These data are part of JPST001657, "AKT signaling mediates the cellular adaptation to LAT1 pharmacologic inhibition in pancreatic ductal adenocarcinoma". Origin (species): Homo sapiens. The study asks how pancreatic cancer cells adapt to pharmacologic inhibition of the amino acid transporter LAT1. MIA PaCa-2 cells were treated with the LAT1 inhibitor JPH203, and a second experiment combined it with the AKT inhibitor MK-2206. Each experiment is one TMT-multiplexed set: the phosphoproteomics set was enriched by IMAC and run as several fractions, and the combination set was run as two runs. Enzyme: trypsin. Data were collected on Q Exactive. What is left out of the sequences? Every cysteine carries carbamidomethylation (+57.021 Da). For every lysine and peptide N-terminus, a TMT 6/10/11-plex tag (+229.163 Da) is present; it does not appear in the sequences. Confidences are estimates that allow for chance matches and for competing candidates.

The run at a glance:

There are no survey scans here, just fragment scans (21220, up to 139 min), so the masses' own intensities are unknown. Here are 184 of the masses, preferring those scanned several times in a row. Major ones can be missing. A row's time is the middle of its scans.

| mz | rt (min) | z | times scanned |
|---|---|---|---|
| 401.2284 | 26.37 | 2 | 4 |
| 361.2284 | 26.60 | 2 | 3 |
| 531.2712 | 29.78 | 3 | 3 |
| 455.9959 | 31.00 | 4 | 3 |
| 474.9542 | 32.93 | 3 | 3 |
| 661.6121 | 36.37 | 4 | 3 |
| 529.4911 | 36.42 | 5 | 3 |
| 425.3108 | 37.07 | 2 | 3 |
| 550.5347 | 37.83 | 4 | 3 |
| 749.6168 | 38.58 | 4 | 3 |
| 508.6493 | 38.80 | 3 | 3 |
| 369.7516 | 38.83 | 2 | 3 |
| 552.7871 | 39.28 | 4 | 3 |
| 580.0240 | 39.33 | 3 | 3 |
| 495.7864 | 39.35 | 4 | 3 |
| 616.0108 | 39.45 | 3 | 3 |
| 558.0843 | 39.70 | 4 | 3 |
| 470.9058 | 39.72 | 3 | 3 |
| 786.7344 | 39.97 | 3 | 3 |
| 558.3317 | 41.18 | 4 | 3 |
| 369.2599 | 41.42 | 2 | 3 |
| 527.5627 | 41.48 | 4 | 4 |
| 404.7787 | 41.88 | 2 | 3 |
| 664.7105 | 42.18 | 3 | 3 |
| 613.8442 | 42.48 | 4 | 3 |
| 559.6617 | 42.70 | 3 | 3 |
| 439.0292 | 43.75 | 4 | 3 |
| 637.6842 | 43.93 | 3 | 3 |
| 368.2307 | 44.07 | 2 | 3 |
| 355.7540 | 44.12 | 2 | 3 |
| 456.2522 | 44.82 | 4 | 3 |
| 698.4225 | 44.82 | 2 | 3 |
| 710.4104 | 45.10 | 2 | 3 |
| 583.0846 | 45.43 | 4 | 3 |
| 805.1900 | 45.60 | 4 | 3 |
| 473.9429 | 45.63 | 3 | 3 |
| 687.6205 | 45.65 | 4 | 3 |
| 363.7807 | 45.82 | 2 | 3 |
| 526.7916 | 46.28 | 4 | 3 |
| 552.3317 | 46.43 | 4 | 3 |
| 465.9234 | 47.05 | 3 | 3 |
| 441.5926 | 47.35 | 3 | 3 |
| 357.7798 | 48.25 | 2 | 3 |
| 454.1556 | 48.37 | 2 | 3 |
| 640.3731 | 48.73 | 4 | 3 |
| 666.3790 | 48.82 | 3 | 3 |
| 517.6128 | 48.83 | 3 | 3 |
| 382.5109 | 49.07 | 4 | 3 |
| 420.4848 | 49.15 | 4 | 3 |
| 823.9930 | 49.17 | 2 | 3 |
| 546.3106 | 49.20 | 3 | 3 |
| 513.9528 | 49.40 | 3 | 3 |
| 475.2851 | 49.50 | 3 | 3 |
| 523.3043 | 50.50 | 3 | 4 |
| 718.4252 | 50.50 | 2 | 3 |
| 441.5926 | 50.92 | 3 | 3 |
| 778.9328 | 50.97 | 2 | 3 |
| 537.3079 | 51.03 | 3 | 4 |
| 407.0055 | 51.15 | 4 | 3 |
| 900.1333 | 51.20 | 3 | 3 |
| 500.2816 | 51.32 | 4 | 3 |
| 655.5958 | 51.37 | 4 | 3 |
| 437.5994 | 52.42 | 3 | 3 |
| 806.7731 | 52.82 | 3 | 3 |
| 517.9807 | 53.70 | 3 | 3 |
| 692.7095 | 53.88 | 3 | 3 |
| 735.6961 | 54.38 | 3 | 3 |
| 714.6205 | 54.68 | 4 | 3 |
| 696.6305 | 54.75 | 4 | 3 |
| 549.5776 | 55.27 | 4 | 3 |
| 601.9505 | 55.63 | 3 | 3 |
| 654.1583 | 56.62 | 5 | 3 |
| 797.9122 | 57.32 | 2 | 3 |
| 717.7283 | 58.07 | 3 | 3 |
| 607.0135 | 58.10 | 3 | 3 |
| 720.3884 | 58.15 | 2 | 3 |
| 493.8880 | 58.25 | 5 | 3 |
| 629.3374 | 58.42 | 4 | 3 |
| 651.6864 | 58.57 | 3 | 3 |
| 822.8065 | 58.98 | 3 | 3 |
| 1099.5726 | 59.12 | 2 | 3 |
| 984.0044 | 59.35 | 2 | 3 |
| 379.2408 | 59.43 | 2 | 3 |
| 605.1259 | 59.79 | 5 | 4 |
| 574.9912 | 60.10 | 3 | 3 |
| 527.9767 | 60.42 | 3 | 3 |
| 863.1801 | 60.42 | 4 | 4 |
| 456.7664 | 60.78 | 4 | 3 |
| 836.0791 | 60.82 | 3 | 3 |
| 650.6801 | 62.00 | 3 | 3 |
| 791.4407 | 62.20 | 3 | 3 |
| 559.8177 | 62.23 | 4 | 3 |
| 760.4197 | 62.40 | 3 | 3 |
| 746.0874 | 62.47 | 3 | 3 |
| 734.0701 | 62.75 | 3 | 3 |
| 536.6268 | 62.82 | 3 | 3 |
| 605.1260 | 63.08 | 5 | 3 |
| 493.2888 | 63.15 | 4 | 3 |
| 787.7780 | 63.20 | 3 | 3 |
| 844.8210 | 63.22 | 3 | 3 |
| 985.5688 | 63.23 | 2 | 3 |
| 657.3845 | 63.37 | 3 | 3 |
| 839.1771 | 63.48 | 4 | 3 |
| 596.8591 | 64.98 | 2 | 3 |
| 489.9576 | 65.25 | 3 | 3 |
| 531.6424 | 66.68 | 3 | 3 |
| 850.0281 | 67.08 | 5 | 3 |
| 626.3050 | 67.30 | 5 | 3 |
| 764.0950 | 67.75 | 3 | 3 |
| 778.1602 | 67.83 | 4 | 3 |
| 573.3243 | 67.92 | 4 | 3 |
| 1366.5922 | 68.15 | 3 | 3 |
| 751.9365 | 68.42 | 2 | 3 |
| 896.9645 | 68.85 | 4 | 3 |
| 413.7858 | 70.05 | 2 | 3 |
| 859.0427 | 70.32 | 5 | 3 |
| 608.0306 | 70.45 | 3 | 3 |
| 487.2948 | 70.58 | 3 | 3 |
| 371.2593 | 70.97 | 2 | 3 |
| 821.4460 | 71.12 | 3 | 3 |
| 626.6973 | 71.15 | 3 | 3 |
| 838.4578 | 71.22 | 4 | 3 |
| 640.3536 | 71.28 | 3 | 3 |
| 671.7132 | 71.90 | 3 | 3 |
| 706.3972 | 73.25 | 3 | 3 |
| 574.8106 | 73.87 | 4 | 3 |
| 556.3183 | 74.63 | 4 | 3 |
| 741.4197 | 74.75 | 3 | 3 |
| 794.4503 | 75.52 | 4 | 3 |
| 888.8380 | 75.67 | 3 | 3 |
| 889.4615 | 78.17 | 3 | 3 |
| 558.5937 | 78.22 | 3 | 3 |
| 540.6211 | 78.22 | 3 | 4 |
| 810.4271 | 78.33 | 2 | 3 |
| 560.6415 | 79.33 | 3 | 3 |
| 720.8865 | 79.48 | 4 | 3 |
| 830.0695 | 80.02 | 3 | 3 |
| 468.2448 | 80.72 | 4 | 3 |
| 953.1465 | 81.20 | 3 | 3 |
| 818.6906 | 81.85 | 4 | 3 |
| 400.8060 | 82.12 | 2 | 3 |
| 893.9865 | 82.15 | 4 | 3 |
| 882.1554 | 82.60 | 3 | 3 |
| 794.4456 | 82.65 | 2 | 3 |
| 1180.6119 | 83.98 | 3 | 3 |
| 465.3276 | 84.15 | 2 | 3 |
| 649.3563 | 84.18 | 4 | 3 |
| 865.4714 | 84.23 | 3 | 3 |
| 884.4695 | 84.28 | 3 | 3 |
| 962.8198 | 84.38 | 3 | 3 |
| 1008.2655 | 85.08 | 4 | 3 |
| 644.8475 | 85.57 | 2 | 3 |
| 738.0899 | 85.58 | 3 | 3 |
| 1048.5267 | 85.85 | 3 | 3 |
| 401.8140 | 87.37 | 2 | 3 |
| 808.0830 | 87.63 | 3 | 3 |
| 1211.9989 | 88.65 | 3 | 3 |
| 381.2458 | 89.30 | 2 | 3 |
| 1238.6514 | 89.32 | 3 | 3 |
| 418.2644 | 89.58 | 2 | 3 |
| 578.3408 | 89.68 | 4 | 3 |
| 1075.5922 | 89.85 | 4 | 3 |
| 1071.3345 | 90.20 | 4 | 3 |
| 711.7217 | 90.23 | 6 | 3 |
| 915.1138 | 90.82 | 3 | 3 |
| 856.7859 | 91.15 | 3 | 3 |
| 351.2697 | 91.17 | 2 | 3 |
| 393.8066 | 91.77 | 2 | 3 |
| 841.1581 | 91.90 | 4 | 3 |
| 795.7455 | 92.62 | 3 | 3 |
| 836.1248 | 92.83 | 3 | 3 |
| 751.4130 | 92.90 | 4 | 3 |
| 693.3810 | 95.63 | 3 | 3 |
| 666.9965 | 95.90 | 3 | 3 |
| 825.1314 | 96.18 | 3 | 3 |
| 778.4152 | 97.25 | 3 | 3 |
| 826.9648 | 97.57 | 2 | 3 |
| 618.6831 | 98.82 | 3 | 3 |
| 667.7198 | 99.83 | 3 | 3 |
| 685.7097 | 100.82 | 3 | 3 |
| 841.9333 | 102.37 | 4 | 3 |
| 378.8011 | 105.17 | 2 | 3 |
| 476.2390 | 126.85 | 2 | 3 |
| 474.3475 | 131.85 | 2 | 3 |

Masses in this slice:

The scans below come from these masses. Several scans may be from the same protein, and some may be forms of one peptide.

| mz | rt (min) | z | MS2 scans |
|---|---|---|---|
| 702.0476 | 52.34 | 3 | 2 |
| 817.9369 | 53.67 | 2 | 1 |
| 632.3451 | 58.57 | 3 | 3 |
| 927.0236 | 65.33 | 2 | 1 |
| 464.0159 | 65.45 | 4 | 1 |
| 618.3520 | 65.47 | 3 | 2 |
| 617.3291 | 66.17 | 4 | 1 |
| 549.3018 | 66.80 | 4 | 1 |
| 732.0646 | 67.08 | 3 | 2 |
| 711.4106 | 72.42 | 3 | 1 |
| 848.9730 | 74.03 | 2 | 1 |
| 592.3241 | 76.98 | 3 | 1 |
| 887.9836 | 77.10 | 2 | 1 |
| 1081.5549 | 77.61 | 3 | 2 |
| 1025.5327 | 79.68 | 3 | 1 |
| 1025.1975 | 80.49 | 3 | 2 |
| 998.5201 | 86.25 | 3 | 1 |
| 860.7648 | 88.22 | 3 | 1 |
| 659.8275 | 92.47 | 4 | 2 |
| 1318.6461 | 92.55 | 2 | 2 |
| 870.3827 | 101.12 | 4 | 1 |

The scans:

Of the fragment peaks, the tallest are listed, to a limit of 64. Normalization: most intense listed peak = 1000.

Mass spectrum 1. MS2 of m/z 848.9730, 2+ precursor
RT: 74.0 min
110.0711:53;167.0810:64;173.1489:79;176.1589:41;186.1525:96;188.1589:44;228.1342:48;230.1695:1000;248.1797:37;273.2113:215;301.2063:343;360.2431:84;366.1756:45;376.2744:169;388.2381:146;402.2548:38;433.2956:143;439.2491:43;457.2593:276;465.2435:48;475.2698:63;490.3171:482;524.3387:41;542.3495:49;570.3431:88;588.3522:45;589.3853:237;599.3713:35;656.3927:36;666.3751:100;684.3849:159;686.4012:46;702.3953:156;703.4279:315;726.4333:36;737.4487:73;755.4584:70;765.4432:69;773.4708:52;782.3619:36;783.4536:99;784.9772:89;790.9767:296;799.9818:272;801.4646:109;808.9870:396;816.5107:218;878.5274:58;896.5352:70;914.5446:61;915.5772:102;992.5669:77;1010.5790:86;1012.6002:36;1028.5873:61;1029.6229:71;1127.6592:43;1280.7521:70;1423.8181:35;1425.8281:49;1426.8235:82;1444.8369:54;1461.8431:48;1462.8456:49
ID: ASS(ph)LNVLNVGGK
Probability: 99%
From: Isoform J of Kinesin light chain 1 (KLC1, Q07866-4) (or a close relative)
Marked peaks: 228.1342 is LN internal | 230.1695 is whole tag | 273.2113 is a1+ | 301.2063 is b1+ | 360.2431 is a2+ | 376.2744 is y1+ | 388.2381 is b2+ | 433.2956 is y2+ | 457.2593 is b3-H3PO4+ | 490.3171 is y3+ | 570.3431 is b4-H3PO4+ | 589.3853 is y4+ | 684.3849 is b5-H3PO4+ | 686.4012 is y5-NH3+ | 703.4279 is y5+ | 782.3619 is b5+ | 783.4536 is b6-H3PO4+ | 799.9818 is parent-H3PO4++ | 816.5107 is y6+ | 896.5352 is b7-H3PO4+ | 915.5772 is y7+ | 1010.5790 is b8-H3PO4+ | 1012.6002 is y8-NH3+ | 1029.6229 is y8+

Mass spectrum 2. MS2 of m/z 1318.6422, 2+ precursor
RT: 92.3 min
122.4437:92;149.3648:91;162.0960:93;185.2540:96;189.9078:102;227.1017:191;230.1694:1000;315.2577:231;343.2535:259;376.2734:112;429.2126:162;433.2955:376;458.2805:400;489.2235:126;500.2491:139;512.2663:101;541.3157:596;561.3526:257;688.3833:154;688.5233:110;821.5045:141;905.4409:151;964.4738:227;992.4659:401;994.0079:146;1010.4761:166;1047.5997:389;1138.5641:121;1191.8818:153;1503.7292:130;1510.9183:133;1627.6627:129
ID: LDT(ph)FCGSPPYAAPELFQGK
Probability: 95%
From: MAP/microtubule affinity-regulating kinase 3 (MARK3, P27448) (or a close relative)
Marked peaks: 227.1017 is PE internal | 230.1694 is whole tag | 315.2577 is a1+ | 343.2535 is b1+ | 376.2734 is y1+ | 429.2126 is PPYA internal | 433.2955 is y2+ | 458.2805 is b2+ | 500.2491 is PPYAA internal | 541.3157 is b3-H3PO4+ | 561.3526 is y3+ | 688.3833 is b4-H3PO4+ | 821.5045 is y5+ | 905.4409 is b6-H3PO4+ | 992.4659 is b7-H3PO4+ | 1047.5997 is y7+

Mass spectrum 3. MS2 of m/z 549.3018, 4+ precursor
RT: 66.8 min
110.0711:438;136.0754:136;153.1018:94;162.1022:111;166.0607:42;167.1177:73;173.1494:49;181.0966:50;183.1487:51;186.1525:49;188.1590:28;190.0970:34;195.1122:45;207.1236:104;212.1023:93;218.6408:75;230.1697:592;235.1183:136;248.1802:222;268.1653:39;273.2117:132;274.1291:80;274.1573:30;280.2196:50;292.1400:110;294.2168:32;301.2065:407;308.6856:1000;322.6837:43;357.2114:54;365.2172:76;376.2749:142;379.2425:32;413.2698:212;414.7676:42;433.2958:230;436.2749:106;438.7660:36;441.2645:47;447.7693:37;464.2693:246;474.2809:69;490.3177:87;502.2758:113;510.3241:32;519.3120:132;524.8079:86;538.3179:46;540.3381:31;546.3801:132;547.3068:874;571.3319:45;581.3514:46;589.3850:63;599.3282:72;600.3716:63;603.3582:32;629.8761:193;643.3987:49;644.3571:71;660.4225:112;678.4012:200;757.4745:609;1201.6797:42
ID: AYT(ph)PPPPLGPHPNLGK
Probability: 99%
From: Probable helicase with zinc finger domain (HELZ, P42694)
Marked peaks: 110.0711 is immonium H | 136.0754 is immonium Y | 167.1177 is PP-CO internal | 195.1122 is PP internal | 207.1236 is PH-CO internal | 212.1023 is PN internal | 230.1697 is whole tag | 235.1183 is PH internal | 268.1653 is PLG internal | 273.2117 is a1+ | 292.1400 is GPH internal | 301.2065 is b1+ | 365.2172 is PPLG internal | 376.2749 is y1+ | 379.2425 is y5++ | 433.2958 is y2+ | 436.2749 is a2+ | 447.7693 is y6++ | 464.2693 is b2+ | 502.2758 is PLGPH internal | 524.8079 is y8++ | 546.3801 is y3+ | 547.3068 is b3-H3PO4+ | 581.3514 is y9++ | 599.3282 is PPLGPH internal | 629.8761 is y10++ | 643.3987 is y4-NH3+ | 644.3571 is b4-H3PO4+ | 660.4225 is y4+ | 678.4012 is y11++ | 757.4745 is y5+

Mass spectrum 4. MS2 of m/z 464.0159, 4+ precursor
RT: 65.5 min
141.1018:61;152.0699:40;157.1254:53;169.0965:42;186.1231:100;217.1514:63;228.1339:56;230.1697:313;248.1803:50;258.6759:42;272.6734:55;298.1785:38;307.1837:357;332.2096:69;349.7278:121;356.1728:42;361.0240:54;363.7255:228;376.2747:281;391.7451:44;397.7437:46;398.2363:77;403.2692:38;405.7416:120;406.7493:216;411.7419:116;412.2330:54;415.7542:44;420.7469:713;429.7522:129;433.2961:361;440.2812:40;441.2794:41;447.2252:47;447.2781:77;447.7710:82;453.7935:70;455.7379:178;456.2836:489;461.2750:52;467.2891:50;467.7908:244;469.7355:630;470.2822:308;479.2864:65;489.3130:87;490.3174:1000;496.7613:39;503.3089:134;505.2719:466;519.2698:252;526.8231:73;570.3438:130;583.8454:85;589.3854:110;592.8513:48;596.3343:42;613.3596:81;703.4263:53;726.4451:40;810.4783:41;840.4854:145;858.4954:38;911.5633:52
Compared with scan 1, this peptide measures about 156.10 Da heavier. The peaks in common include that scan's y1+, y2+, y3+, y4+ and y5+.
ID: RASS(ph)LNVLNVGGK
Probability: 90%
Lower-ranked matches: RAS(ph)SLNVLNVGGK [10%]
The doubt is over which residue is modified.
From: Isoform J of Kinesin light chain 1 (KLC1, Q07866-4) (or a close relative)
Marked peaks, assuming the first: 217.1514 is y2++ | 228.1339 is LN internal | 230.1697 is whole tag | 272.6734 is b3++ | 307.1837 is b4-H3PO4++ | 356.1728 is b4++ | 363.7255 is b5-H3PO4++ | 376.2747 is y1+ | 420.7469 is b6-H3PO4++ | 433.2961 is y2+ | 440.2812 is b2-NH3+ | 469.7355 is b6++ | 470.2822 is b7-H3PO4++ | 490.3174 is y3+ | 519.2698 is b7++ | 526.8231 is b8-H3PO4++ | 583.8454 is b9-H3PO4++ | 589.3854 is y4+ | 613.3596 is b4-H3PO4+ | 703.4263 is y5+ | 726.4451 is b5-H3PO4+ | 840.4854 is b6-H3PO4+

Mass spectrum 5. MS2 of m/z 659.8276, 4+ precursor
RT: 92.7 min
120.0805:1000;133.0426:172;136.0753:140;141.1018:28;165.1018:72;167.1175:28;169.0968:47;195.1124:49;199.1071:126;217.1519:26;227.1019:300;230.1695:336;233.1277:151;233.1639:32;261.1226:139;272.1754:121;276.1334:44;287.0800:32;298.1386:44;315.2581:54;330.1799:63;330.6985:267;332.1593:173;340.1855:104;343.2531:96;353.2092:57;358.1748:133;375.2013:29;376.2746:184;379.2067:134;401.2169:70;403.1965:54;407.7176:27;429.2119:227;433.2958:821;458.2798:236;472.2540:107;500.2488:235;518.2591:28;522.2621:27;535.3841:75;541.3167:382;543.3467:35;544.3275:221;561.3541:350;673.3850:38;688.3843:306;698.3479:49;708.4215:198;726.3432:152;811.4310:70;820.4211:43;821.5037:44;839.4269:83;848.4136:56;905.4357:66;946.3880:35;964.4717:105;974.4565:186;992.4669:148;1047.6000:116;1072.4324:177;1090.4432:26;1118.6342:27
Same neutral mass as scan 2, at another charge and at about the same time. Shared peaks include scan 2's b1+, b2+, y1+, y2+, y3+, y5+ and y7+.
ID: LDT(ph)FCGSPPYAAPELFQGK
Probability: 99%
From: MAP/microtubule affinity-regulating kinase 3 (MARK3, P27448) (or a close relative)
Marked peaks: 120.0805 is immonium F | 133.0426 is immonium C(cam) | 136.0753 is immonium Y | 141.1018 is AP-CO internal | 167.1175 is PP-CO internal | 169.0968 is AP internal | 195.1124 is PP internal | 199.1071 is PE-CO internal | 217.1519 is y2++ | 227.1019 is PE internal | 230.1695 is whole tag | 233.1277 is PY-CO internal | 261.1226 is PY internal | 276.1334 is FQ internal | 298.1386 is APE internal | 315.2581 is a1+ | 332.1593 is PYA internal | 340.1855 is PEL internal | 343.2531 is b1+ | 358.1748 is PPY internal | 376.2746 is y1+ | 403.1965 is PYAA internal | 429.2119 is PPYA internal | 433.2958 is y2+ | 458.2798 is b2+ | 500.2488 is PPYAA internal | 518.2591 is ELFQ internal | 541.3167 is b3-H3PO4+ | 543.3467 is y3-H2O+ | 544.3275 is y3-NH3+ | 561.3541 is y3+ | 688.3843 is b4-H3PO4+ | 708.4215 is y4+ | 821.5037 is y5+ | 848.4136 is b5-H3PO4+ | 905.4357 is b6-H3PO4+ | 946.3880 is b5+ | 992.4669 is b7-H3PO4+ | 1047.6000 is y7+ | 1072.4324 is b7-H2O+ | 1090.4432 is b7+ | 1118.6342 is y8+

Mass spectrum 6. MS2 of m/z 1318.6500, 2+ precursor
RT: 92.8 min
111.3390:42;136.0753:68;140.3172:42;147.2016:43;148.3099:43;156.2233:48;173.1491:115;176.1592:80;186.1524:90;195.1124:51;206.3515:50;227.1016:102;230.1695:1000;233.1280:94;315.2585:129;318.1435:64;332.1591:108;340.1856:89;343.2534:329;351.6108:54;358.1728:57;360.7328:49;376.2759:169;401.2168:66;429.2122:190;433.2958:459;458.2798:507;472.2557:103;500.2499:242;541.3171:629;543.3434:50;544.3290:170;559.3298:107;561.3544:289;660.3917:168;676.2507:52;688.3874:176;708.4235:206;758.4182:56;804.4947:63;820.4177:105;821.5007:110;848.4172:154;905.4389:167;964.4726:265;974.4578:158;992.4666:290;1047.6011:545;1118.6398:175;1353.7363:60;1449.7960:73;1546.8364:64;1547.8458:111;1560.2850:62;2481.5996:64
Same neutral mass as scan 5, at another charge and at about the same time. The peaks in common include that scan's b2+, y1+, y2+, y3+, y4+, y5+, y7+ and y8+.
ID: LDT(ph)FCGSPPYAAPELFQGK
Probability: 98%
From: MAP/microtubule affinity-regulating kinase 3 (MARK3, P27448) (or a close relative)
Marked peaks: 136.0753 is immonium Y | 195.1124 is PP internal | 227.1016 is PE internal | 230.1695 is whole tag | 315.2585 is a1+ | 332.1591 is PYA internal | 340.1856 is PEL internal | 343.2534 is b1+ | 358.1728 is PPY internal | 376.2759 is y1+ | 429.2122 is PPYA internal | 433.2958 is y2+ | 458.2798 is b2+ | 500.2499 is PPYAA internal | 541.3171 is b3-H3PO4+ | 543.3434 is y3-H2O+ | 544.3290 is y3-NH3+ | 561.3544 is y3+ | 688.3874 is b4-H3PO4+ | 708.4235 is y4+ | 821.5007 is y5+ | 848.4172 is b5-H3PO4+ | 905.4389 is b6-H3PO4+ | 992.4666 is b7-H3PO4+ | 1047.6011 is y7+ | 1118.6398 is y8+ | 1449.7960 is y11+ | 1546.8364 is y12+ | 1547.8458 is y12+ iso1

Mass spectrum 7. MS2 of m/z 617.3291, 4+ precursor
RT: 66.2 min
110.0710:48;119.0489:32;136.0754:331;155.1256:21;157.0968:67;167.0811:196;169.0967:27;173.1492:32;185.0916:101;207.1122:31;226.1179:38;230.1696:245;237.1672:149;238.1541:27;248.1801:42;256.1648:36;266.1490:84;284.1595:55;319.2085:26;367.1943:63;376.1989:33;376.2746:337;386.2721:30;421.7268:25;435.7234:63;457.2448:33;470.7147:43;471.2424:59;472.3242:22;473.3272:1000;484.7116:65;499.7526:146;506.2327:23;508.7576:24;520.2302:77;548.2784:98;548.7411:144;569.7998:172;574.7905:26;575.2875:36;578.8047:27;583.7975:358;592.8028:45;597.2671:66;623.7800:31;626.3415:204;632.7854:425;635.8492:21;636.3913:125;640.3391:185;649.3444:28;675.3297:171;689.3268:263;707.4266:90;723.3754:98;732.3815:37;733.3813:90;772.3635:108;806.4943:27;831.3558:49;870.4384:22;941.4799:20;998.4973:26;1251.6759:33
ID: RYS(ph)DHAGPAIPSVVAYPK
Probability: 99%
From: MAP/microtubule affinity-regulating kinase 3 (MARK3, P27448)
Marked peaks: 110.0710 is immonium H | 136.0754 is immonium Y | 157.0968 is PS-CO internal | 167.0811 is PS-H2O internal | 169.0967 is PA internal | 185.0916 is PS internal | 226.1179 is AGP internal | 230.1696 is whole tag | 237.1672 is y2++ | 266.1490 is PSV-H2O internal | 284.1595 is PSV internal | 367.1943 is b4-H3PO4++ | 376.2746 is y1+ | 386.2721 is b1+ | 435.7234 is b5-H3PO4++ | 471.2424 is b6-H3PO4++ | 473.3272 is y2+ | 484.7116 is b5++ | 499.7526 is b7-H3PO4++ | 520.2302 is b6++ | 548.2784 is b8-H3PO4++ | 548.7411 is b7++ | 583.7975 is b9-H3PO4++ | 597.2671 is b8++ | 623.7800 is b9-H2O++ | 632.7854 is b9++ | 636.3913 is y3+ | 640.3391 is b10-H3PO4++ | 689.3268 is b10++ | 707.4266 is y4+ | 732.3815 is b12-H3PO4++ | 733.3813 is b4-H3PO4+ | 772.3635 is b12-H2O++ | 806.4943 is y5+ | 831.3558 is b4+ | 870.4384 is b5-H3PO4+ | 941.4799 is b6-H3PO4+ | 998.4973 is b7-H3PO4+

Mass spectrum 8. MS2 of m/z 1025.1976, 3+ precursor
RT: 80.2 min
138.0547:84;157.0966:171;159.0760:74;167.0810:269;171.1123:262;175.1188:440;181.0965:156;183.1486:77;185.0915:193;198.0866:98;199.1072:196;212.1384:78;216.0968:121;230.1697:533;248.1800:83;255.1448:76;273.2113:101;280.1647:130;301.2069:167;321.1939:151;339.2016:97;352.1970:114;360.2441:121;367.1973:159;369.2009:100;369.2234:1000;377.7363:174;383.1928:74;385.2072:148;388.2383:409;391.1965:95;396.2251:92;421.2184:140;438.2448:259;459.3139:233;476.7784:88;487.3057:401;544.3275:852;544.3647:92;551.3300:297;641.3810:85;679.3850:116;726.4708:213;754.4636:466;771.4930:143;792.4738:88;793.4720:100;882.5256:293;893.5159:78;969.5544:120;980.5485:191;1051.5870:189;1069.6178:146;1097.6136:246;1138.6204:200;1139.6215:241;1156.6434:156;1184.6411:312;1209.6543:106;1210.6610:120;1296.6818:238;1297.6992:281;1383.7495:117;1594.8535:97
ID: ASVGPLQSGASPTPSISASASTLQLS(ph)PPR
Probability: 99%
From: Zinc finger protein 280D (ZNF280D, Q6N043)
Marked peaks: 157.0966 is VG internal | 159.0760 is AS internal | 167.0810 is SP-H2O internal | 171.1123 is PT-CO internal | 175.1188 is y1+ | 181.0965 is PT-H2O internal | 185.0915 is SP internal | 198.0866 is QS-H2O internal | 199.1072 is PT internal | 216.0968 is QS internal | 230.1697 is whole tag | 255.1448 is y2-NH3+ | 273.2113 is a1+ | 301.2069 is b1+ | 339.2016 is PLQ internal | 352.1970 is y3-NH3+ | 360.2441 is a2+ | 369.2234 is y3+ | 383.1928 is SPTP internal | 385.2072 is PSIS internal | 388.2383 is b2+ | 396.2251 is GPLQ internal | 438.2448 is y4-H3PO4+ | 459.3139 is a3+ | 487.3057 is b3+ | 544.3275 is b4+ | 551.3300 is y5-H3PO4+ | 641.3810 is b5+ | 679.3850 is y6-H3PO4+ | 726.4708 is a6+ | 754.4636 is b6+ | 792.4738 is y7-H3PO4+ | 882.5256 is b7+ | 893.5159 is y8-H3PO4+ | 969.5544 is b8+ | 980.5485 is y9-H3PO4+ | 1051.5870 is y10-H3PO4+ | 1069.6178 is a10+ | 1097.6136 is b10+ | 1138.6204 is y11-H3PO4+ | 1139.6215 is y11-H3PO4+ iso1 | 1156.6434 is a11+ | 1184.6411 is b11+ | 1209.6543 is y12-H3PO4+ | 1210.6610 is y12-H3PO4+ iso1 | 1296.6818 is y13-H3PO4+

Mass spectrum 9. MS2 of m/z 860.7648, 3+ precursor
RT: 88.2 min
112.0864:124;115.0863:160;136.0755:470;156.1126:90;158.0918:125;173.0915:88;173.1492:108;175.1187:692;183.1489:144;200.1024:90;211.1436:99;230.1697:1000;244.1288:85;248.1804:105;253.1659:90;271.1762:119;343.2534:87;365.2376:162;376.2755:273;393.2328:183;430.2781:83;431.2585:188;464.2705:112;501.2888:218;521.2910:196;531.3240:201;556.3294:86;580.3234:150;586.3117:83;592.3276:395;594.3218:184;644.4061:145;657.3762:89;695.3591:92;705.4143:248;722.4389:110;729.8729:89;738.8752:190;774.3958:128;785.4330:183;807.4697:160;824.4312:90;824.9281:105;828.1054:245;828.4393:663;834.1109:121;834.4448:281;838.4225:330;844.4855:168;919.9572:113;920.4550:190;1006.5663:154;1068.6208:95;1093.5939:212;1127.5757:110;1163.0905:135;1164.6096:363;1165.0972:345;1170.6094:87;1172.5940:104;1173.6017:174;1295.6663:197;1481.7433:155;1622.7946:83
ID: YAGALRAS(ph)GEMASAQYITAALR
Probability: 99%
From: Ubiquitin carboxyl-terminal hydrolase 14 (USP14, P54578)
Marked peaks: 112.0864 is immonium R-NH3 | 136.0755 is immonium Y | 158.0918 is y1-NH3+ | 173.0915 is TA internal | 175.1187 is y1+ | 200.1024 is AQ internal | 230.1697 is whole tag | 244.1288 is TAA internal | 271.1762 is y2-NH3+ | 365.2376 is a1+ | 393.2328 is b1+ | 430.2781 is y4+ | 431.2585 is b6++ | 464.2705 is b2+ | 501.2888 is b8-H3PO4++ | 521.2910 is b3+ | 531.3240 is y5+ | 592.3276 is b4+ | 594.3218 is b10-H3PO4++ | 644.4061 is y6+ | 695.3591 is b12-H3PO4++ | 705.4143 is b5+ | 738.8752 is b13-H3PO4++ | 774.3958 is b14-H3PO4++ | 807.4697 is y7+ | 828.1054 is parent-H3PO4+++ | 828.4393 is parent-H3PO4+++ iso1 | 838.4225 is b15-H3PO4++ | 844.4855 is b6-NH3+ | 919.9572 is b16-H3PO4++ | 920.4550 is b16-H3PO4++ iso1 | 1006.5663 is y9+ | 1093.5939 is y10+ | 1295.6663 is y12+ | 1481.7433 is y14+

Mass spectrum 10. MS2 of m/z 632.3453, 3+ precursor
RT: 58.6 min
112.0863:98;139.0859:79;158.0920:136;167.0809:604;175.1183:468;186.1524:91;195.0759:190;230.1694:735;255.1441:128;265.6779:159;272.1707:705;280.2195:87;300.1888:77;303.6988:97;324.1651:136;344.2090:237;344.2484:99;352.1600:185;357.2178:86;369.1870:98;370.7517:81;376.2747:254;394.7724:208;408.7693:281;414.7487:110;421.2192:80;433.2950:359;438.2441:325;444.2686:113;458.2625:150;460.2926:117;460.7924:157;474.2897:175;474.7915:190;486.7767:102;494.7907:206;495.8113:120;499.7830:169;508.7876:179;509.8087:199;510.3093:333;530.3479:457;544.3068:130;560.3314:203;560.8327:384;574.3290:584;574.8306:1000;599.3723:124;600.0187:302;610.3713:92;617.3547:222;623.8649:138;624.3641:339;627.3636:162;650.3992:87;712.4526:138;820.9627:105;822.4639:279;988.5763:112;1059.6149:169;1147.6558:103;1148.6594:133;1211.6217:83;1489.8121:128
ID: KTQMAEVLPS(ph)PR
Probability: 99%
From: DNA topoisomerase 2-alpha (TOP2A, P11388)
Marked peaks: 112.0863 is immonium R-NH3 | 158.0920 is y1-NH3+ | 175.1183 is y1+ | 230.1694 is whole tag | 255.1441 is y2-NH3+ | 272.1707 is y2+ | 408.7693 is b3++ | 438.2441 is y4-H3PO4+ | 474.2897 is b4++ | 474.7915 is b4++ iso1 | 509.8087 is b5++ | 574.3290 is b6++ | 623.8649 is b7++ | 650.3992 is y6-H3PO4+ | 1147.6558 is b6+ | 1148.6594 is b6+ iso1

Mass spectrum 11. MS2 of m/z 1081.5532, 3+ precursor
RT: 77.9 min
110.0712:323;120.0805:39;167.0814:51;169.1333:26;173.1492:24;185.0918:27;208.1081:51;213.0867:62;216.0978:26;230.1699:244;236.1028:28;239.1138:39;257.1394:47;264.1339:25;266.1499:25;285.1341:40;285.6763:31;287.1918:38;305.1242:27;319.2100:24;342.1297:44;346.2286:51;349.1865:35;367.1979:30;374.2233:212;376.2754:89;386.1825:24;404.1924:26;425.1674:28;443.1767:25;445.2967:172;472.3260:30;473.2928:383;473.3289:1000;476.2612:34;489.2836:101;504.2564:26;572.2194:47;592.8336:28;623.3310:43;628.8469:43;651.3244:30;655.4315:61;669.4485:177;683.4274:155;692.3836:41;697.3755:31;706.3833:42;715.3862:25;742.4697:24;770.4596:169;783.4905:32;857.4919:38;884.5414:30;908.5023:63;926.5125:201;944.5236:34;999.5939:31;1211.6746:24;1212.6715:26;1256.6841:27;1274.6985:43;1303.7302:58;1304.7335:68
ID: GSVPLSSSPPAT(ph)HFPDETEITNPVPK
Probability: 60%
Lower-ranked matches: GSVPLSSS(ph)PPATHFPDETEITNPVPK [20%]; GSVPLSSSPPATHFPDET(ph)EITNPVPK [20%]
The doubt is over which residue is modified.
From: DNA topoisomerase 2-alpha (TOP2A, P11388)
Marked peaks, assuming the first: 110.0712 is immonium H | 120.0805 is immonium F | 167.0814 is SP-H2O internal | 185.0918 is SP internal | 213.0867 is PD internal | 216.0978 is TN internal | 230.1699 is whole tag | 257.1394 is HF-CO internal | 266.1499 is PPA internal | 285.1341 is HF internal | 287.1918 is b1+ | 342.1297 is PDE internal | 346.2286 is a2+ | 374.2233 is b2+ | 376.2754 is y1+ | 443.1767 is PDET internal | 445.2967 is a3+ | 473.2928 is b3+ | 473.3289 is y2+ | 572.2194 is PDETE internal | 655.4315 is a5+ | 669.4485 is y4+ | 683.4274 is b5+ | 715.3862 is b13-H3PO4++ | 742.4697 is a6+ | 770.4596 is b6+ | 783.4905 is y5+ | 857.4919 is b7+ | 884.5414 is y6+ | 926.5125 is b8-H2O+ | 944.5236 is b8+

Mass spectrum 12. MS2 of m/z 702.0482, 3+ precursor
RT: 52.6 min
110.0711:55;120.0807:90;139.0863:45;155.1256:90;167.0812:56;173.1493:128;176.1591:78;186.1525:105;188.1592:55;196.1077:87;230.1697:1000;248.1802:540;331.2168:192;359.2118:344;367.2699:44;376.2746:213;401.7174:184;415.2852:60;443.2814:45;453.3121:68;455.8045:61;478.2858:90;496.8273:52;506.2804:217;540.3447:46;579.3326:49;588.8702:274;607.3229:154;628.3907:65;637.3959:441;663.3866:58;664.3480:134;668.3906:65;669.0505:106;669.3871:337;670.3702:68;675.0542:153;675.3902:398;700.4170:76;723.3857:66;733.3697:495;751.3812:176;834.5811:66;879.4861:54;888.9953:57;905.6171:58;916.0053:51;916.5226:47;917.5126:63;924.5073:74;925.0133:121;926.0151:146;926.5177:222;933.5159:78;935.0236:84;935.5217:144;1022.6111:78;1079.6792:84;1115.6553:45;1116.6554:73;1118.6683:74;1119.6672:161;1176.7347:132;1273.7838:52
ID: EFTGS(ph)PPSSATKK
Probability: 99%
From: TBC1 domain family member 5 (TBC1D5, Q92609)
Marked peaks: 120.0807 is immonium F | 230.1697 is whole tag | 331.2168 is a1+ | 359.2118 is b1+ | 367.2699 is y2++ | 376.2746 is y1+ | 453.3121 is y4++ | 478.2858 is a2+ | 496.8273 is y5++ | 506.2804 is b2+ | 540.3447 is y6++ | 579.3326 is a3+ | 588.8702 is y7++ | 607.3229 is b3+ | 628.3907 is y8-H2O++ | 637.3959 is y8++ | 664.3480 is b4+ | 669.3871 is parent-H3PO4+++ | 700.4170 is y10-H3PO4++ | 733.3697 is b5-H3PO4+ | 834.5811 is y3+ | 905.6171 is y4+ | 1079.6792 is y6+ | 1176.7347 is y7+ | 1273.7838 is y8+

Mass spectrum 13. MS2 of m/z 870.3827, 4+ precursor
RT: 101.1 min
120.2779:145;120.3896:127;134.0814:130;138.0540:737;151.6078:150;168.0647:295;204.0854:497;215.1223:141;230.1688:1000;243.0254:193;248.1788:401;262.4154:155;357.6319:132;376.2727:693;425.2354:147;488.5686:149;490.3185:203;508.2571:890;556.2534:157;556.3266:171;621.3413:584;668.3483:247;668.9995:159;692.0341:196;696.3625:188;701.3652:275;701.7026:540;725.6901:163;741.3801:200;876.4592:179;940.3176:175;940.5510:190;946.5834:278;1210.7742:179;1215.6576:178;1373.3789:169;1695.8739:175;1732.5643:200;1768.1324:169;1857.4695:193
ID: no peptide assigned

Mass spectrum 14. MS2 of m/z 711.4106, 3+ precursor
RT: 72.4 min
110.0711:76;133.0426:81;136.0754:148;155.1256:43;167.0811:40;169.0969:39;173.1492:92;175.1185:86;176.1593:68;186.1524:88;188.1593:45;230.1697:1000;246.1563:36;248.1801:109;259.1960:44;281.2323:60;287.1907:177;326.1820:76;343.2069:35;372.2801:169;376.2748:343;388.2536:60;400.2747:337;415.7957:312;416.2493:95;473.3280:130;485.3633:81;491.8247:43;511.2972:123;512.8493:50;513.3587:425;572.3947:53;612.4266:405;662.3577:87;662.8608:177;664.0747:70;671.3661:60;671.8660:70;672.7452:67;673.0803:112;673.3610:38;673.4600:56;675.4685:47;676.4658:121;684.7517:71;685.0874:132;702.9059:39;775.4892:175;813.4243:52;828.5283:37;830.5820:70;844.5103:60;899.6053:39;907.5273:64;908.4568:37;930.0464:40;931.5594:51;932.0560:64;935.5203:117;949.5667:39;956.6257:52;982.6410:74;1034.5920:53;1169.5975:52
ID: GLIVYCVTS(ph)PKK
Probability: 90%
Lower-ranked matches: GLIVYCVT(ph)SPKK [10%]
The doubt is over which residue is modified.
From: Rap guanine nucleotide exchange factor 6 (RAPGEF6, Q8TEU7)
Marked peaks, assuming the first: 133.0426 is immonium C(cam) | 136.0754 is immonium Y | 230.1697 is whole tag | 259.1960 is a1+ | 287.1907 is b1+ | 372.2801 is a2+ | 376.2748 is y1+ | 400.2747 is b2+ | 415.7957 is y3++ | 485.3633 is a3+ | 513.3587 is b3+ | 612.4266 is b4+ | 775.4892 is b5+ | 830.5820 is y3+ | 899.6053 is y4-H3PO4+ | 907.5273 is a6+ | 935.5203 is b6+ | 1034.5920 is b7+

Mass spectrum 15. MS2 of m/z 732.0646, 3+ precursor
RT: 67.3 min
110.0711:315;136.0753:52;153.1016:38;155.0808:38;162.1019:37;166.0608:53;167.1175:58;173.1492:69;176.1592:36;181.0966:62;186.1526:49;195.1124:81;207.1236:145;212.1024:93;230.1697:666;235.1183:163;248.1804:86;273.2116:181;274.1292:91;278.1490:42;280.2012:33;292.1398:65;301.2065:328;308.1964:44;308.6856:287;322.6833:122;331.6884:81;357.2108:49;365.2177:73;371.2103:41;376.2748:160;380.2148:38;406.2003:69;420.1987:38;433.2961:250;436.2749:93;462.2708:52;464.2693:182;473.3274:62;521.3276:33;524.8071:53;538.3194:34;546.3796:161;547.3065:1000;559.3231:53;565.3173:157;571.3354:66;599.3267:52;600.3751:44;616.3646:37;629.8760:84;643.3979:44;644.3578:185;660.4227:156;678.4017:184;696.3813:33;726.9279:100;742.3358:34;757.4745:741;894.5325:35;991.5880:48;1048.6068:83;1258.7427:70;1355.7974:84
The same neutral mass as scan 3, in a different charge state. The peaks in common include that scan's y1+, y2+, y3+, y4+, y5+, y8++, y10++ and y11++.
ID: AYT(ph)PPPPLGPHPNLGK
Probability: 99%
From: Probable helicase with zinc finger domain (HELZ, P42694)
Marked peaks: 110.0711 is immonium H | 136.0753 is immonium Y | 155.0808 is GP internal | 167.1175 is PP-CO internal | 195.1124 is PP internal | 207.1236 is PH-CO internal | 212.1024 is PN internal | 230.1697 is whole tag | 235.1183 is PH internal | 273.2116 is a1+ | 292.1398 is GPH internal | 301.2065 is b1+ | 308.1964 is PPL internal | 365.2177 is PPLG internal | 376.2748 is y1+ | 433.2961 is y2+ | 436.2749 is a2+ | 462.2708 is PPPLG internal | 464.2693 is b2+ | 524.8071 is y8++ | 546.3796 is y3+ | 547.3065 is b3-H3PO4+ | 559.3231 is PPPPLG internal | 599.3267 is PPLGPH internal | 629.8760 is y10++ | 643.3979 is y4-NH3+ | 644.3578 is b4-H3PO4+ | 660.4227 is y4+ | 678.4017 is y11++ | 726.9279 is y12++ | 742.3358 is b4+ | 757.4745 is y5+ | 894.5325 is y6+ | 991.5880 is y7+ | 1048.6068 is y8+ | 1258.7427 is y10+ | 1355.7974 is y11+

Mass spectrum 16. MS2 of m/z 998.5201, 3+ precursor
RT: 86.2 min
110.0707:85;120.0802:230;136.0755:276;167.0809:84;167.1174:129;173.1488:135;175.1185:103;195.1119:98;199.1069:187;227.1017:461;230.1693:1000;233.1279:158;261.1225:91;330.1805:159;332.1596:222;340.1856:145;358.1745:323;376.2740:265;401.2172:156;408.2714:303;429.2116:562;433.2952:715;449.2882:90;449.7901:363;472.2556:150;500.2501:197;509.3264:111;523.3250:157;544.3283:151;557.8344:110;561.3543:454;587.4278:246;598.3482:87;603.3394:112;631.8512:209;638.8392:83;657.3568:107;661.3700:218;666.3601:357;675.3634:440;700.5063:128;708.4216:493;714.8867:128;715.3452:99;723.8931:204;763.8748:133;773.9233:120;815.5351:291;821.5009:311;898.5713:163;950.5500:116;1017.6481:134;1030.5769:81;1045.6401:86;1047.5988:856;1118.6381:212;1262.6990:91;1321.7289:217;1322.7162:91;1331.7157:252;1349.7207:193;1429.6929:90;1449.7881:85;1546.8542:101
Compared with scan 6, this peptide measures about 357.25 Da heavier. The peaks in common include that scan's y1+, y2+, y3+, y4+, y5+, y7+, y8+ and y11+. Shifted by that mass: scan 6's b1+ to 700.5063 (b2+ here), b2+ to 815.5351 (b3+ here).
ID: KLDT(ph)FCGSPPYAAPELFQGK
Probability: 99%
From: MAP/microtubule affinity-regulating kinase 3 (MARK3, P27448) (or a close relative)
Marked peaks: 120.0802 is immonium F | 136.0755 is immonium Y | 167.1174 is PP-CO internal | 195.1119 is PP internal | 199.1069 is PE-CO internal | 227.1017 is PE internal | 230.1693 is whole tag | 233.1279 is PY-CO internal | 261.1225 is PY internal | 332.1596 is PYA internal | 340.1856 is PEL internal | 358.1745 is PPY internal | 376.2740 is y1+ | 408.2714 is b3++ | 429.2116 is PPYA internal | 433.2952 is y2+ | 449.7901 is b4-H3PO4++ | 500.2501 is PPYAA internal | 523.3250 is b5-H3PO4++ | 544.3283 is y3-NH3+ | 561.3543 is y3+ | 587.4278 is b1+ | 603.3394 is b6-H3PO4++ | 631.8512 is b7-H3PO4++ | 675.3634 is b8-H3PO4++ | 700.5063 is b2+ | 708.4216 is y4+ | 715.3452 is b8-H2O++ | 723.8931 is b9-H3PO4++ | 763.8748 is b9-H2O++ | 773.9233 is y12++ | 815.5351 is b3+ | 821.5009 is y5+ | 898.5713 is b4-H3PO4+ | 950.5500 is y6+ | 1030.5769 is y7-NH3+ | 1045.6401 is b5-H3PO4+ | 1047.5988 is y7+ | 1118.6381 is y8+ | 1262.6990 is b7-H3PO4+ | 1349.7207 is b8-H3PO4+ | 1429.6929 is b8-H2O+ | 1449.7881 is y11+

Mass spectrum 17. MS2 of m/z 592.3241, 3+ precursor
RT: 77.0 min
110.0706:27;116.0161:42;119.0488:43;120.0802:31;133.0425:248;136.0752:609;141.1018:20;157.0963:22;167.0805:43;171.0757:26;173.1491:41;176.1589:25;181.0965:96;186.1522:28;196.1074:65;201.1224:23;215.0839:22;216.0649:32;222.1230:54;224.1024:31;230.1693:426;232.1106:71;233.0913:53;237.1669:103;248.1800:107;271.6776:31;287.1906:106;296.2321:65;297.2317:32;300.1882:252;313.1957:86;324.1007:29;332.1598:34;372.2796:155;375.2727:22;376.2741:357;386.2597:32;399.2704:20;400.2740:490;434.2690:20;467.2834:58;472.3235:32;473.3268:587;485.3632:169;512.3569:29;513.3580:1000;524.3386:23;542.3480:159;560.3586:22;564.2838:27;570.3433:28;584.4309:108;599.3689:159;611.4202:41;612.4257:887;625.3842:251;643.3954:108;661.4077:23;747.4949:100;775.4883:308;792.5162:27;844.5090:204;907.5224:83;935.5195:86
Against scan 14, the neutral mass is about 357.26 Da lighter. Shared peaks include scan 14's b1+, b2+, b3+, b4+, b5+, b6+ and y1+. Moved by the same mass, divided by the ion's charge: that scan's y3+ to 473.3268 (y2+ here), y3++ to 237.1669 (y2++ here).
ID: GLIVYCVTS(ph)PK
Probability: 85%
Lower-ranked matches: GLIVYCVT(ph)SPK [15%]
The doubt is over which residue is modified.
From: Rap guanine nucleotide exchange factor 6 (RAPGEF6, Q8TEU7)
Marked peaks, assuming the first: 133.0425 is immonium C(cam) | 136.0752 is immonium Y | 201.1224 is VT internal | 230.1693 is whole tag | 237.1669 is y2++ | 271.6776 is y3-H3PO4++ | 287.1906 is b1+ | 324.1007 is YC internal | 372.2796 is a2+ | 376.2741 is y1+ | 400.2740 is b2+ | 473.3268 is y2+ | 485.3632 is a3+ | 513.3580 is b3+ | 542.3480 is y3-H3PO4+ | 584.4309 is a4+ | 612.4257 is b4+ | 643.3954 is y4-H3PO4+ | 747.4949 is a5+ | 775.4883 is b5+ | 907.5224 is a6+ | 935.5195 is b6+

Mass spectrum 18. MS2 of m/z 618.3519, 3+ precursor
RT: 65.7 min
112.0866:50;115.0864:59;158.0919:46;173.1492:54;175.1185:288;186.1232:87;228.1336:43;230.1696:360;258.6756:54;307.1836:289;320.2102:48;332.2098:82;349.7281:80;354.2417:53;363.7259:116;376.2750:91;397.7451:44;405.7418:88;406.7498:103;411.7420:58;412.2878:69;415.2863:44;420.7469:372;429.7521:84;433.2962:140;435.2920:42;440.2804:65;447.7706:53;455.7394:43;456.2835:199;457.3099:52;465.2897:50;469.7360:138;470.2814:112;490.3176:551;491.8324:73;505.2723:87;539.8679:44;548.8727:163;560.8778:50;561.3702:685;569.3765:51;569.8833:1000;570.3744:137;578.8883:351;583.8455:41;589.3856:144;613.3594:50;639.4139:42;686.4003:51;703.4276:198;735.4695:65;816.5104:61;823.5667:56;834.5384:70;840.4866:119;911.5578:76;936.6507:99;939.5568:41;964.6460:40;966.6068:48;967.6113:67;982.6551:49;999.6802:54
Same neutral mass as scan 4, in a different charge state and at about the same time. Recurring here: scan 4's b6++, y1+, y2+, y3+, y4+ and y5+.
ID: RASS(ph)LNVLNVGGK
Probability: 80%
Lower-ranked matches: RAS(ph)SLNVLNVGGK [20%]
The doubt is over which residue is modified.
From: Isoform J of Kinesin light chain 1 (KLC1, Q07866-4) (or a close relative)
Marked peaks, assuming the first: 112.0866 is immonium R-NH3 | 230.1696 is whole tag | 307.1836 is b4-H3PO4++ | 363.7259 is b5-H3PO4++ | 376.2750 is y1+ | 415.2863 is y2-H2O+ | 420.7469 is b6-H3PO4++ | 433.2962 is y2+ | 440.2804 is b2-NH3+ | 457.3099 is b2+ | 469.7360 is b6++ | 470.2814 is b7-H3PO4++ | 490.3176 is y3+ | 583.8455 is b9-H3PO4++ | 589.3856 is y4+ | 613.3594 is b4-H3PO4+ | 686.4003 is y5-NH3+ | 703.4276 is y5+ | 816.5104 is y6+ | 840.4866 is b6-H3PO4+ | 939.5568 is b7-H3PO4+

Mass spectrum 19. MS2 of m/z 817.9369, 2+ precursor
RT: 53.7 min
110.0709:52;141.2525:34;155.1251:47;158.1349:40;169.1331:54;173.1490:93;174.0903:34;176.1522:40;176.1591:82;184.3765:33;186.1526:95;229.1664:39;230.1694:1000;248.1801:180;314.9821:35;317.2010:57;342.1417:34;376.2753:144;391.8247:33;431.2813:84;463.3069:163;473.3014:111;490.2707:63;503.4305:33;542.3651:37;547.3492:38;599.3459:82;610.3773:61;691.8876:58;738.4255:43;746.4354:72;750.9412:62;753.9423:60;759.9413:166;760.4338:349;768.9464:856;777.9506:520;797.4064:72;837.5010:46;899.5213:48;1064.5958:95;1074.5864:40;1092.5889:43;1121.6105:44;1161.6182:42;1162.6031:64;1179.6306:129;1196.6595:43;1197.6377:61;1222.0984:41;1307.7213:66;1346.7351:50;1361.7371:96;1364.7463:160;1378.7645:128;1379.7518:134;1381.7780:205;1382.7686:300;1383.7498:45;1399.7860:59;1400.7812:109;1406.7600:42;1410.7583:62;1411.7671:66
ID: SRGS(ph)TNLFSK
Probability: 65%
Lower-ranked matches: SRGST(ph)NLFSK [30%]
The doubt is over which residue is modified.
From: MAP/microtubule affinity-regulating kinase 3 (MARK3, P27448)
Marked peaks, assuming the first: 230.1694 is whole tag | 317.2010 is b1+ | 376.2753 is y1+ | 463.3069 is y2+ | 473.3014 is b2+ | 599.3459 is b4-H3PO4+ | 610.3773 is y3+ | 768.9464 is parent-H3PO4++ | 837.5010 is y5+ | 1064.5958 is y8-H3PO4+ | 1074.5864 is b8-H3PO4+ | 1161.6182 is b9-H3PO4+

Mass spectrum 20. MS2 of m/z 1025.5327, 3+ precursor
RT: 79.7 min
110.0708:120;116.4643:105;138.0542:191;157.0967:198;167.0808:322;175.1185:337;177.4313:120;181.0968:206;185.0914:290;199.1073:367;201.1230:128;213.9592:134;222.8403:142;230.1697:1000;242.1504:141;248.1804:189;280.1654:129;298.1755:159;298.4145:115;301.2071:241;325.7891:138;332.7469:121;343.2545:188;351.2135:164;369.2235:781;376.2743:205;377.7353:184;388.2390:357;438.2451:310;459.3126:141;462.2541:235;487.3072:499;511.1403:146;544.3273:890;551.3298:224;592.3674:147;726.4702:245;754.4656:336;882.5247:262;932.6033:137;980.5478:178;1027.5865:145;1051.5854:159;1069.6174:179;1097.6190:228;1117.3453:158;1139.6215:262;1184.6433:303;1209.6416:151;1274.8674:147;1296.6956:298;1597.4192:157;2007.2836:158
ID: ASVGPLQSGASPTPSISASASTLQLS(ph)PPR at M+1
Probability: 99%
From: Zinc finger protein 280D (ZNF280D, Q6N043)
Marked peaks: 157.0967 is VG internal | 167.0808 is SP-H2O internal | 175.1185 is y1+ | 181.0968 is PT-H2O internal | 185.0914 is SP internal | 199.1073 is PT internal | 201.1230 is SI internal | 230.1697 is whole tag | 242.1504 is LQ internal | 280.1654 is PSI-H2O internal | 298.1755 is PSI internal | 301.2071 is b1+ | 351.2135 is y3-H2O+ | 369.2235 is y3+ | 388.2390 is b2+ | 438.2451 is y4-H3PO4+ | 459.3126 is a3+ | 487.3072 is b3+ | 544.3273 is b4+ | 551.3298 is y5-H3PO4+ | 726.4702 is a6+ | 754.4656 is b6+ | 882.5247 is b7+ | 980.5478 is y9-H3PO4+ | 1051.5854 is y10-H3PO4+ | 1069.6174 is a10+ | 1097.6190 is b10+ | 1184.6433 is b11+ | 1296.6956 is y13-H3PO4+

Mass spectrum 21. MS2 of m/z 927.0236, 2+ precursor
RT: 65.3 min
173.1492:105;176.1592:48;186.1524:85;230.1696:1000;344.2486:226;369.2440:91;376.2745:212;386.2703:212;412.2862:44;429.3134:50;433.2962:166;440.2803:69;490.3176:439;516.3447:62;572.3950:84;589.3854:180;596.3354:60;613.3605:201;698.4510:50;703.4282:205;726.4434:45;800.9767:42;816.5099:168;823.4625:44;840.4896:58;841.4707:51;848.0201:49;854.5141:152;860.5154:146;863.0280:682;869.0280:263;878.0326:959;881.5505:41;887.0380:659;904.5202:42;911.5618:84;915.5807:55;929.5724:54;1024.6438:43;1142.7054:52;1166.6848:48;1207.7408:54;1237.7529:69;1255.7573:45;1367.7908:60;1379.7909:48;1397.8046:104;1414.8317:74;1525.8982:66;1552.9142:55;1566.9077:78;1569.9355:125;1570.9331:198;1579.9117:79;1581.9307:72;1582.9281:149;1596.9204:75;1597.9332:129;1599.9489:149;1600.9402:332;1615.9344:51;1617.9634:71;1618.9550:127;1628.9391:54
Same neutral mass as scan 4, in a different charge state and at about the same time. The peaks in common include that scan's y1+, y2+, y3+, y4+ and y5+.
ID: RASS(ph)LNVLNVGGK
Probability: 80%
Lower-ranked matches: RAS(ph)SLNVLNVGGK [20%]
The doubt is over which residue is modified.
From: Isoform J of Kinesin light chain 1 (KLC1, Q07866-4) (or a close relative)
Marked peaks, assuming the first: 230.1696 is whole tag | 376.2745 is y1+ | 386.2703 is b1+ | 429.3134 is a2+ | 433.2962 is y2+ | 440.2803 is b2-NH3+ | 490.3176 is y3+ | 516.3447 is a3+ | 589.3854 is y4+ | 613.3605 is b4-H3PO4+ | 703.4282 is y5+ | 726.4434 is b5-H3PO4+ | 816.5099 is y6+ | 840.4896 is b6-H3PO4+ | 878.0326 is parent-H3PO4++ | 915.5807 is y7+ | 1142.7054 is y9+ | 1166.6848 is b9-H3PO4+ | 1379.7909 is b12-H3PO4+

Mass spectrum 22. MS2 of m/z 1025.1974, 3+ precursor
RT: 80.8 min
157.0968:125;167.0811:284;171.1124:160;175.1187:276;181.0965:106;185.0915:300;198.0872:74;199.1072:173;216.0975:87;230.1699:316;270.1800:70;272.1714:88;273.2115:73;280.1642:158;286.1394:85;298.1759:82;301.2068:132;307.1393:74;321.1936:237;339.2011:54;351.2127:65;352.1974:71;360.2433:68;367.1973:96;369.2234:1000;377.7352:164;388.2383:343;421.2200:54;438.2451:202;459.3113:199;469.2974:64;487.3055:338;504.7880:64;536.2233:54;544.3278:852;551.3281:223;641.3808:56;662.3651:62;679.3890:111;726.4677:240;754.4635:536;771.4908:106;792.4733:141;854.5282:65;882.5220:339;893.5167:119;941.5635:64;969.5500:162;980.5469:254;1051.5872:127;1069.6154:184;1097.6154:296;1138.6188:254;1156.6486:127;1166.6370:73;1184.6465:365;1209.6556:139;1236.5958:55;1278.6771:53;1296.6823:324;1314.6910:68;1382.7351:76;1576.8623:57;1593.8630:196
The same precursor as scan 8. Shared peaks include that scan's b5+, b6+, b7+, b8+, b10+, b11+, y1+ and y3+.
ID: ASVGPLQSGASPTPSISASASTLQLS(ph)PPR
Probability: 99%
From: Zinc finger protein 280D (ZNF280D, Q6N043)
Marked peaks: 157.0968 is VG internal | 167.0811 is SP-H2O internal | 171.1124 is PT-CO internal | 175.1187 is y1+ | 181.0965 is PT-H2O internal | 185.0915 is SP internal | 198.0872 is QS-H2O internal | 199.1072 is PT internal | 216.0975 is QS internal | 230.1699 is whole tag | 272.1714 is y2+ | 273.2115 is a1+ | 280.1642 is PSI-H2O internal | 286.1394 is SPT internal | 298.1759 is PSI internal | 301.2068 is b1+ | 339.2011 is PLQ internal | 351.2127 is y3-H2O+ | 352.1974 is y3-NH3+ | 360.2433 is a2+ | 369.2234 is y3+ | 388.2383 is b2+ | 438.2451 is y4-H3PO4+ | 459.3113 is a3+ | 469.2974 is b3-H2O+ | 487.3055 is b3+ | 536.2233 is y4+ | 544.3278 is b4+ | 551.3281 is y5-H3PO4+ | 641.3808 is b5+ | 679.3890 is y6-H3PO4+ | 726.4677 is a6+ | 754.4635 is b6+ | 792.4733 is y7-H3PO4+ | 854.5282 is a7+ | 882.5220 is b7+ | 893.5167 is y8-H3PO4+ | 941.5635 is a8+ | 969.5500 is b8+ | 980.5469 is y9-H3PO4+ | 1051.5872 is y10-H3PO4+ | 1069.6154 is a10+ | 1097.6154 is b10+ | 1138.6188 is y11-H3PO4+ | 1156.6486 is a11+ | 1166.6370 is b11-H2O+ | 1184.6465 is b11+ | 1209.6556 is y12-H3PO4+ | 1236.5958 is y11+ | 1296.6823 is y13-H3PO4+ | 1382.7351 is b13+ | 1593.8630 is y16-H3PO4+

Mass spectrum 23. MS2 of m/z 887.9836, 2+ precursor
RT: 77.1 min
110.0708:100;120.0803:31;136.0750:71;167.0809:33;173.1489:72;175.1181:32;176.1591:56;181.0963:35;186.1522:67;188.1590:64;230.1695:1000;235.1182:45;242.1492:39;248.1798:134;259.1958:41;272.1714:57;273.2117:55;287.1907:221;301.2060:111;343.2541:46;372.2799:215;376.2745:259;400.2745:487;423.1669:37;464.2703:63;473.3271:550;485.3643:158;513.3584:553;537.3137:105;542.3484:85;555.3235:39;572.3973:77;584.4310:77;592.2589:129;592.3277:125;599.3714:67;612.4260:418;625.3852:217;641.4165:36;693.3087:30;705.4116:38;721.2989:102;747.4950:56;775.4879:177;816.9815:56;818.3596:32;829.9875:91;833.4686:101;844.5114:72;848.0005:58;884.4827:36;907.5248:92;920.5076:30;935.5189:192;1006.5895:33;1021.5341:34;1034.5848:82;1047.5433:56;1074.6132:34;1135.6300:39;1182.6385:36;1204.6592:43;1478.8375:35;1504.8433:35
Same neutral mass as scan 17, at another charge and at about the same time. Recurring here: that scan's b1+, b2+, b3+, b4+, b5+, b6+, y1+ and y2+.
ID: GLIVYCVTS(ph)PK
Probability: 99%
From: Rap guanine nucleotide exchange factor 6 (RAPGEF6, Q8TEU7)
Marked peaks: 136.0750 is immonium Y | 230.1695 is whole tag | 259.1958 is a1+ | 287.1907 is b1+ | 372.2799 is a2+ | 376.2745 is y1+ | 400.2745 is b2+ | 423.1669 is VYC internal | 473.3271 is y2+ | 485.3643 is a3+ | 513.3584 is b3+ | 542.3484 is y3-H3PO4+ | 584.4310 is a4+ | 612.4260 is b4+ | 747.4950 is a5+ | 775.4879 is b5+ | 907.5248 is a6+ | 935.5189 is b6+ | 1006.5895 is a7+ | 1034.5848 is b7+ | 1135.6300 is b8+ | 1204.6592 is b9-H3PO4+

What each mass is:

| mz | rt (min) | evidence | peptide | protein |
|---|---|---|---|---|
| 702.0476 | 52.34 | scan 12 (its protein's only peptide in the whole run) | EFTGS(ph)PPSSATKK | TBC1D5 (rests on one peptide) |
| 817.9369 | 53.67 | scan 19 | SRGS(ph)TNLFSK (site uncertain) | MARK3 |
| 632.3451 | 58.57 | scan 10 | KTQMAEVLPS(ph)PR | TOP2A |
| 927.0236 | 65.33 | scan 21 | RASS(ph)LNVLNVGGK (site uncertain) | KLC1 (or a close relative) |
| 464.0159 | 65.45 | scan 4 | RASS(ph)LNVLNVGGK (site uncertain) | KLC1 (or a close relative) |
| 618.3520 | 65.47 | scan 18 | RASS(ph)LNVLNVGGK (site uncertain) | KLC1 (or a close relative) |
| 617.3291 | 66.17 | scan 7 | RYS(ph)DHAGPAIPSVVAYPK | MARK3 |
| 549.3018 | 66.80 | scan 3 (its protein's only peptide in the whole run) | AYT(ph)PPPPLGPHPNLGK | HELZ (rests on one peptide) |
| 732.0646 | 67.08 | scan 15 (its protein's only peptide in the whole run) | AYT(ph)PPPPLGPHPNLGK | HELZ (rests on one peptide) |
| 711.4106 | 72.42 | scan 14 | GLIVYCVTS(ph)PKK (site uncertain) | RAPGEF6 |
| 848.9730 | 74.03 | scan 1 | ASS(ph)LNVLNVGGK | KLC1 (or a close relative) |
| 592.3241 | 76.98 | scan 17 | GLIVYCVTS(ph)PK (site uncertain) | RAPGEF6 |
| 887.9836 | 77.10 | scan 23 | GLIVYCVTS(ph)PK | RAPGEF6 |
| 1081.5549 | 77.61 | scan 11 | GSVPLSSSPPAT(ph)HFPDETEITNPVPK (site uncertain) | TOP2A |
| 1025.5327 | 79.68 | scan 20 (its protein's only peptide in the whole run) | ASVGPLQSGASPTPSISASASTLQLS(ph)PPR at M+1 | ZNF280D (rests on one peptide) |
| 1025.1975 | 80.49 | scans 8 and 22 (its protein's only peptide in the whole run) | ASVGPLQSGASPTPSISASASTLQLS(ph)PPR | ZNF280D (rests on one peptide) |
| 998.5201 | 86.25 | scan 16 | KLDT(ph)FCGSPPYAAPELFQGK | MARK3 (or a close relative) |
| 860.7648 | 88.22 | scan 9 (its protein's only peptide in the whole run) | YAGALRAS(ph)GEMASAQYITAALR | USP14 (rests on one peptide) |
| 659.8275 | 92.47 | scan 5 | LDT(ph)FCGSPPYAAPELFQGK | MARK3 (or a close relative) |
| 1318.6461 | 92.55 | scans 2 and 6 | LDT(ph)FCGSPPYAAPELFQGK | MARK3 (or a close relative) |
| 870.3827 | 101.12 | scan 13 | unlabelled | - |

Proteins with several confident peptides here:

- Scans 1, 4, 18 and 21: 2 peptides of Isoform J of Kinesin light chain 1 (KLC1, Q07866-4). These scans cover residues 597-609 of its 637 residues. Each could also come from a close relative.
- Scans 2, 5, 6, 7, 16 and 19: 4 peptides of MAP/microtubule affinity-regulating kinase 3 (MARK3, P27448). These scans cover residues 208-227, 417-434 and 598-607 of its 753 residues. 2 of the peptides could also come from a close relative.
- Scans 10 and 11: 2 peptides of DNA topoisomerase 2-alpha (TOP2A, P11388). These scans cover residues 1204-1215 and 1386-1411 of its 1531 residues.
- Scans 14, 17 and 23: 2 peptides of Rap guanine nucleotide exchange factor 6 (RAPGEF6, Q8TEU7). These scans cover residues 1486-1497 of its 1601 residues.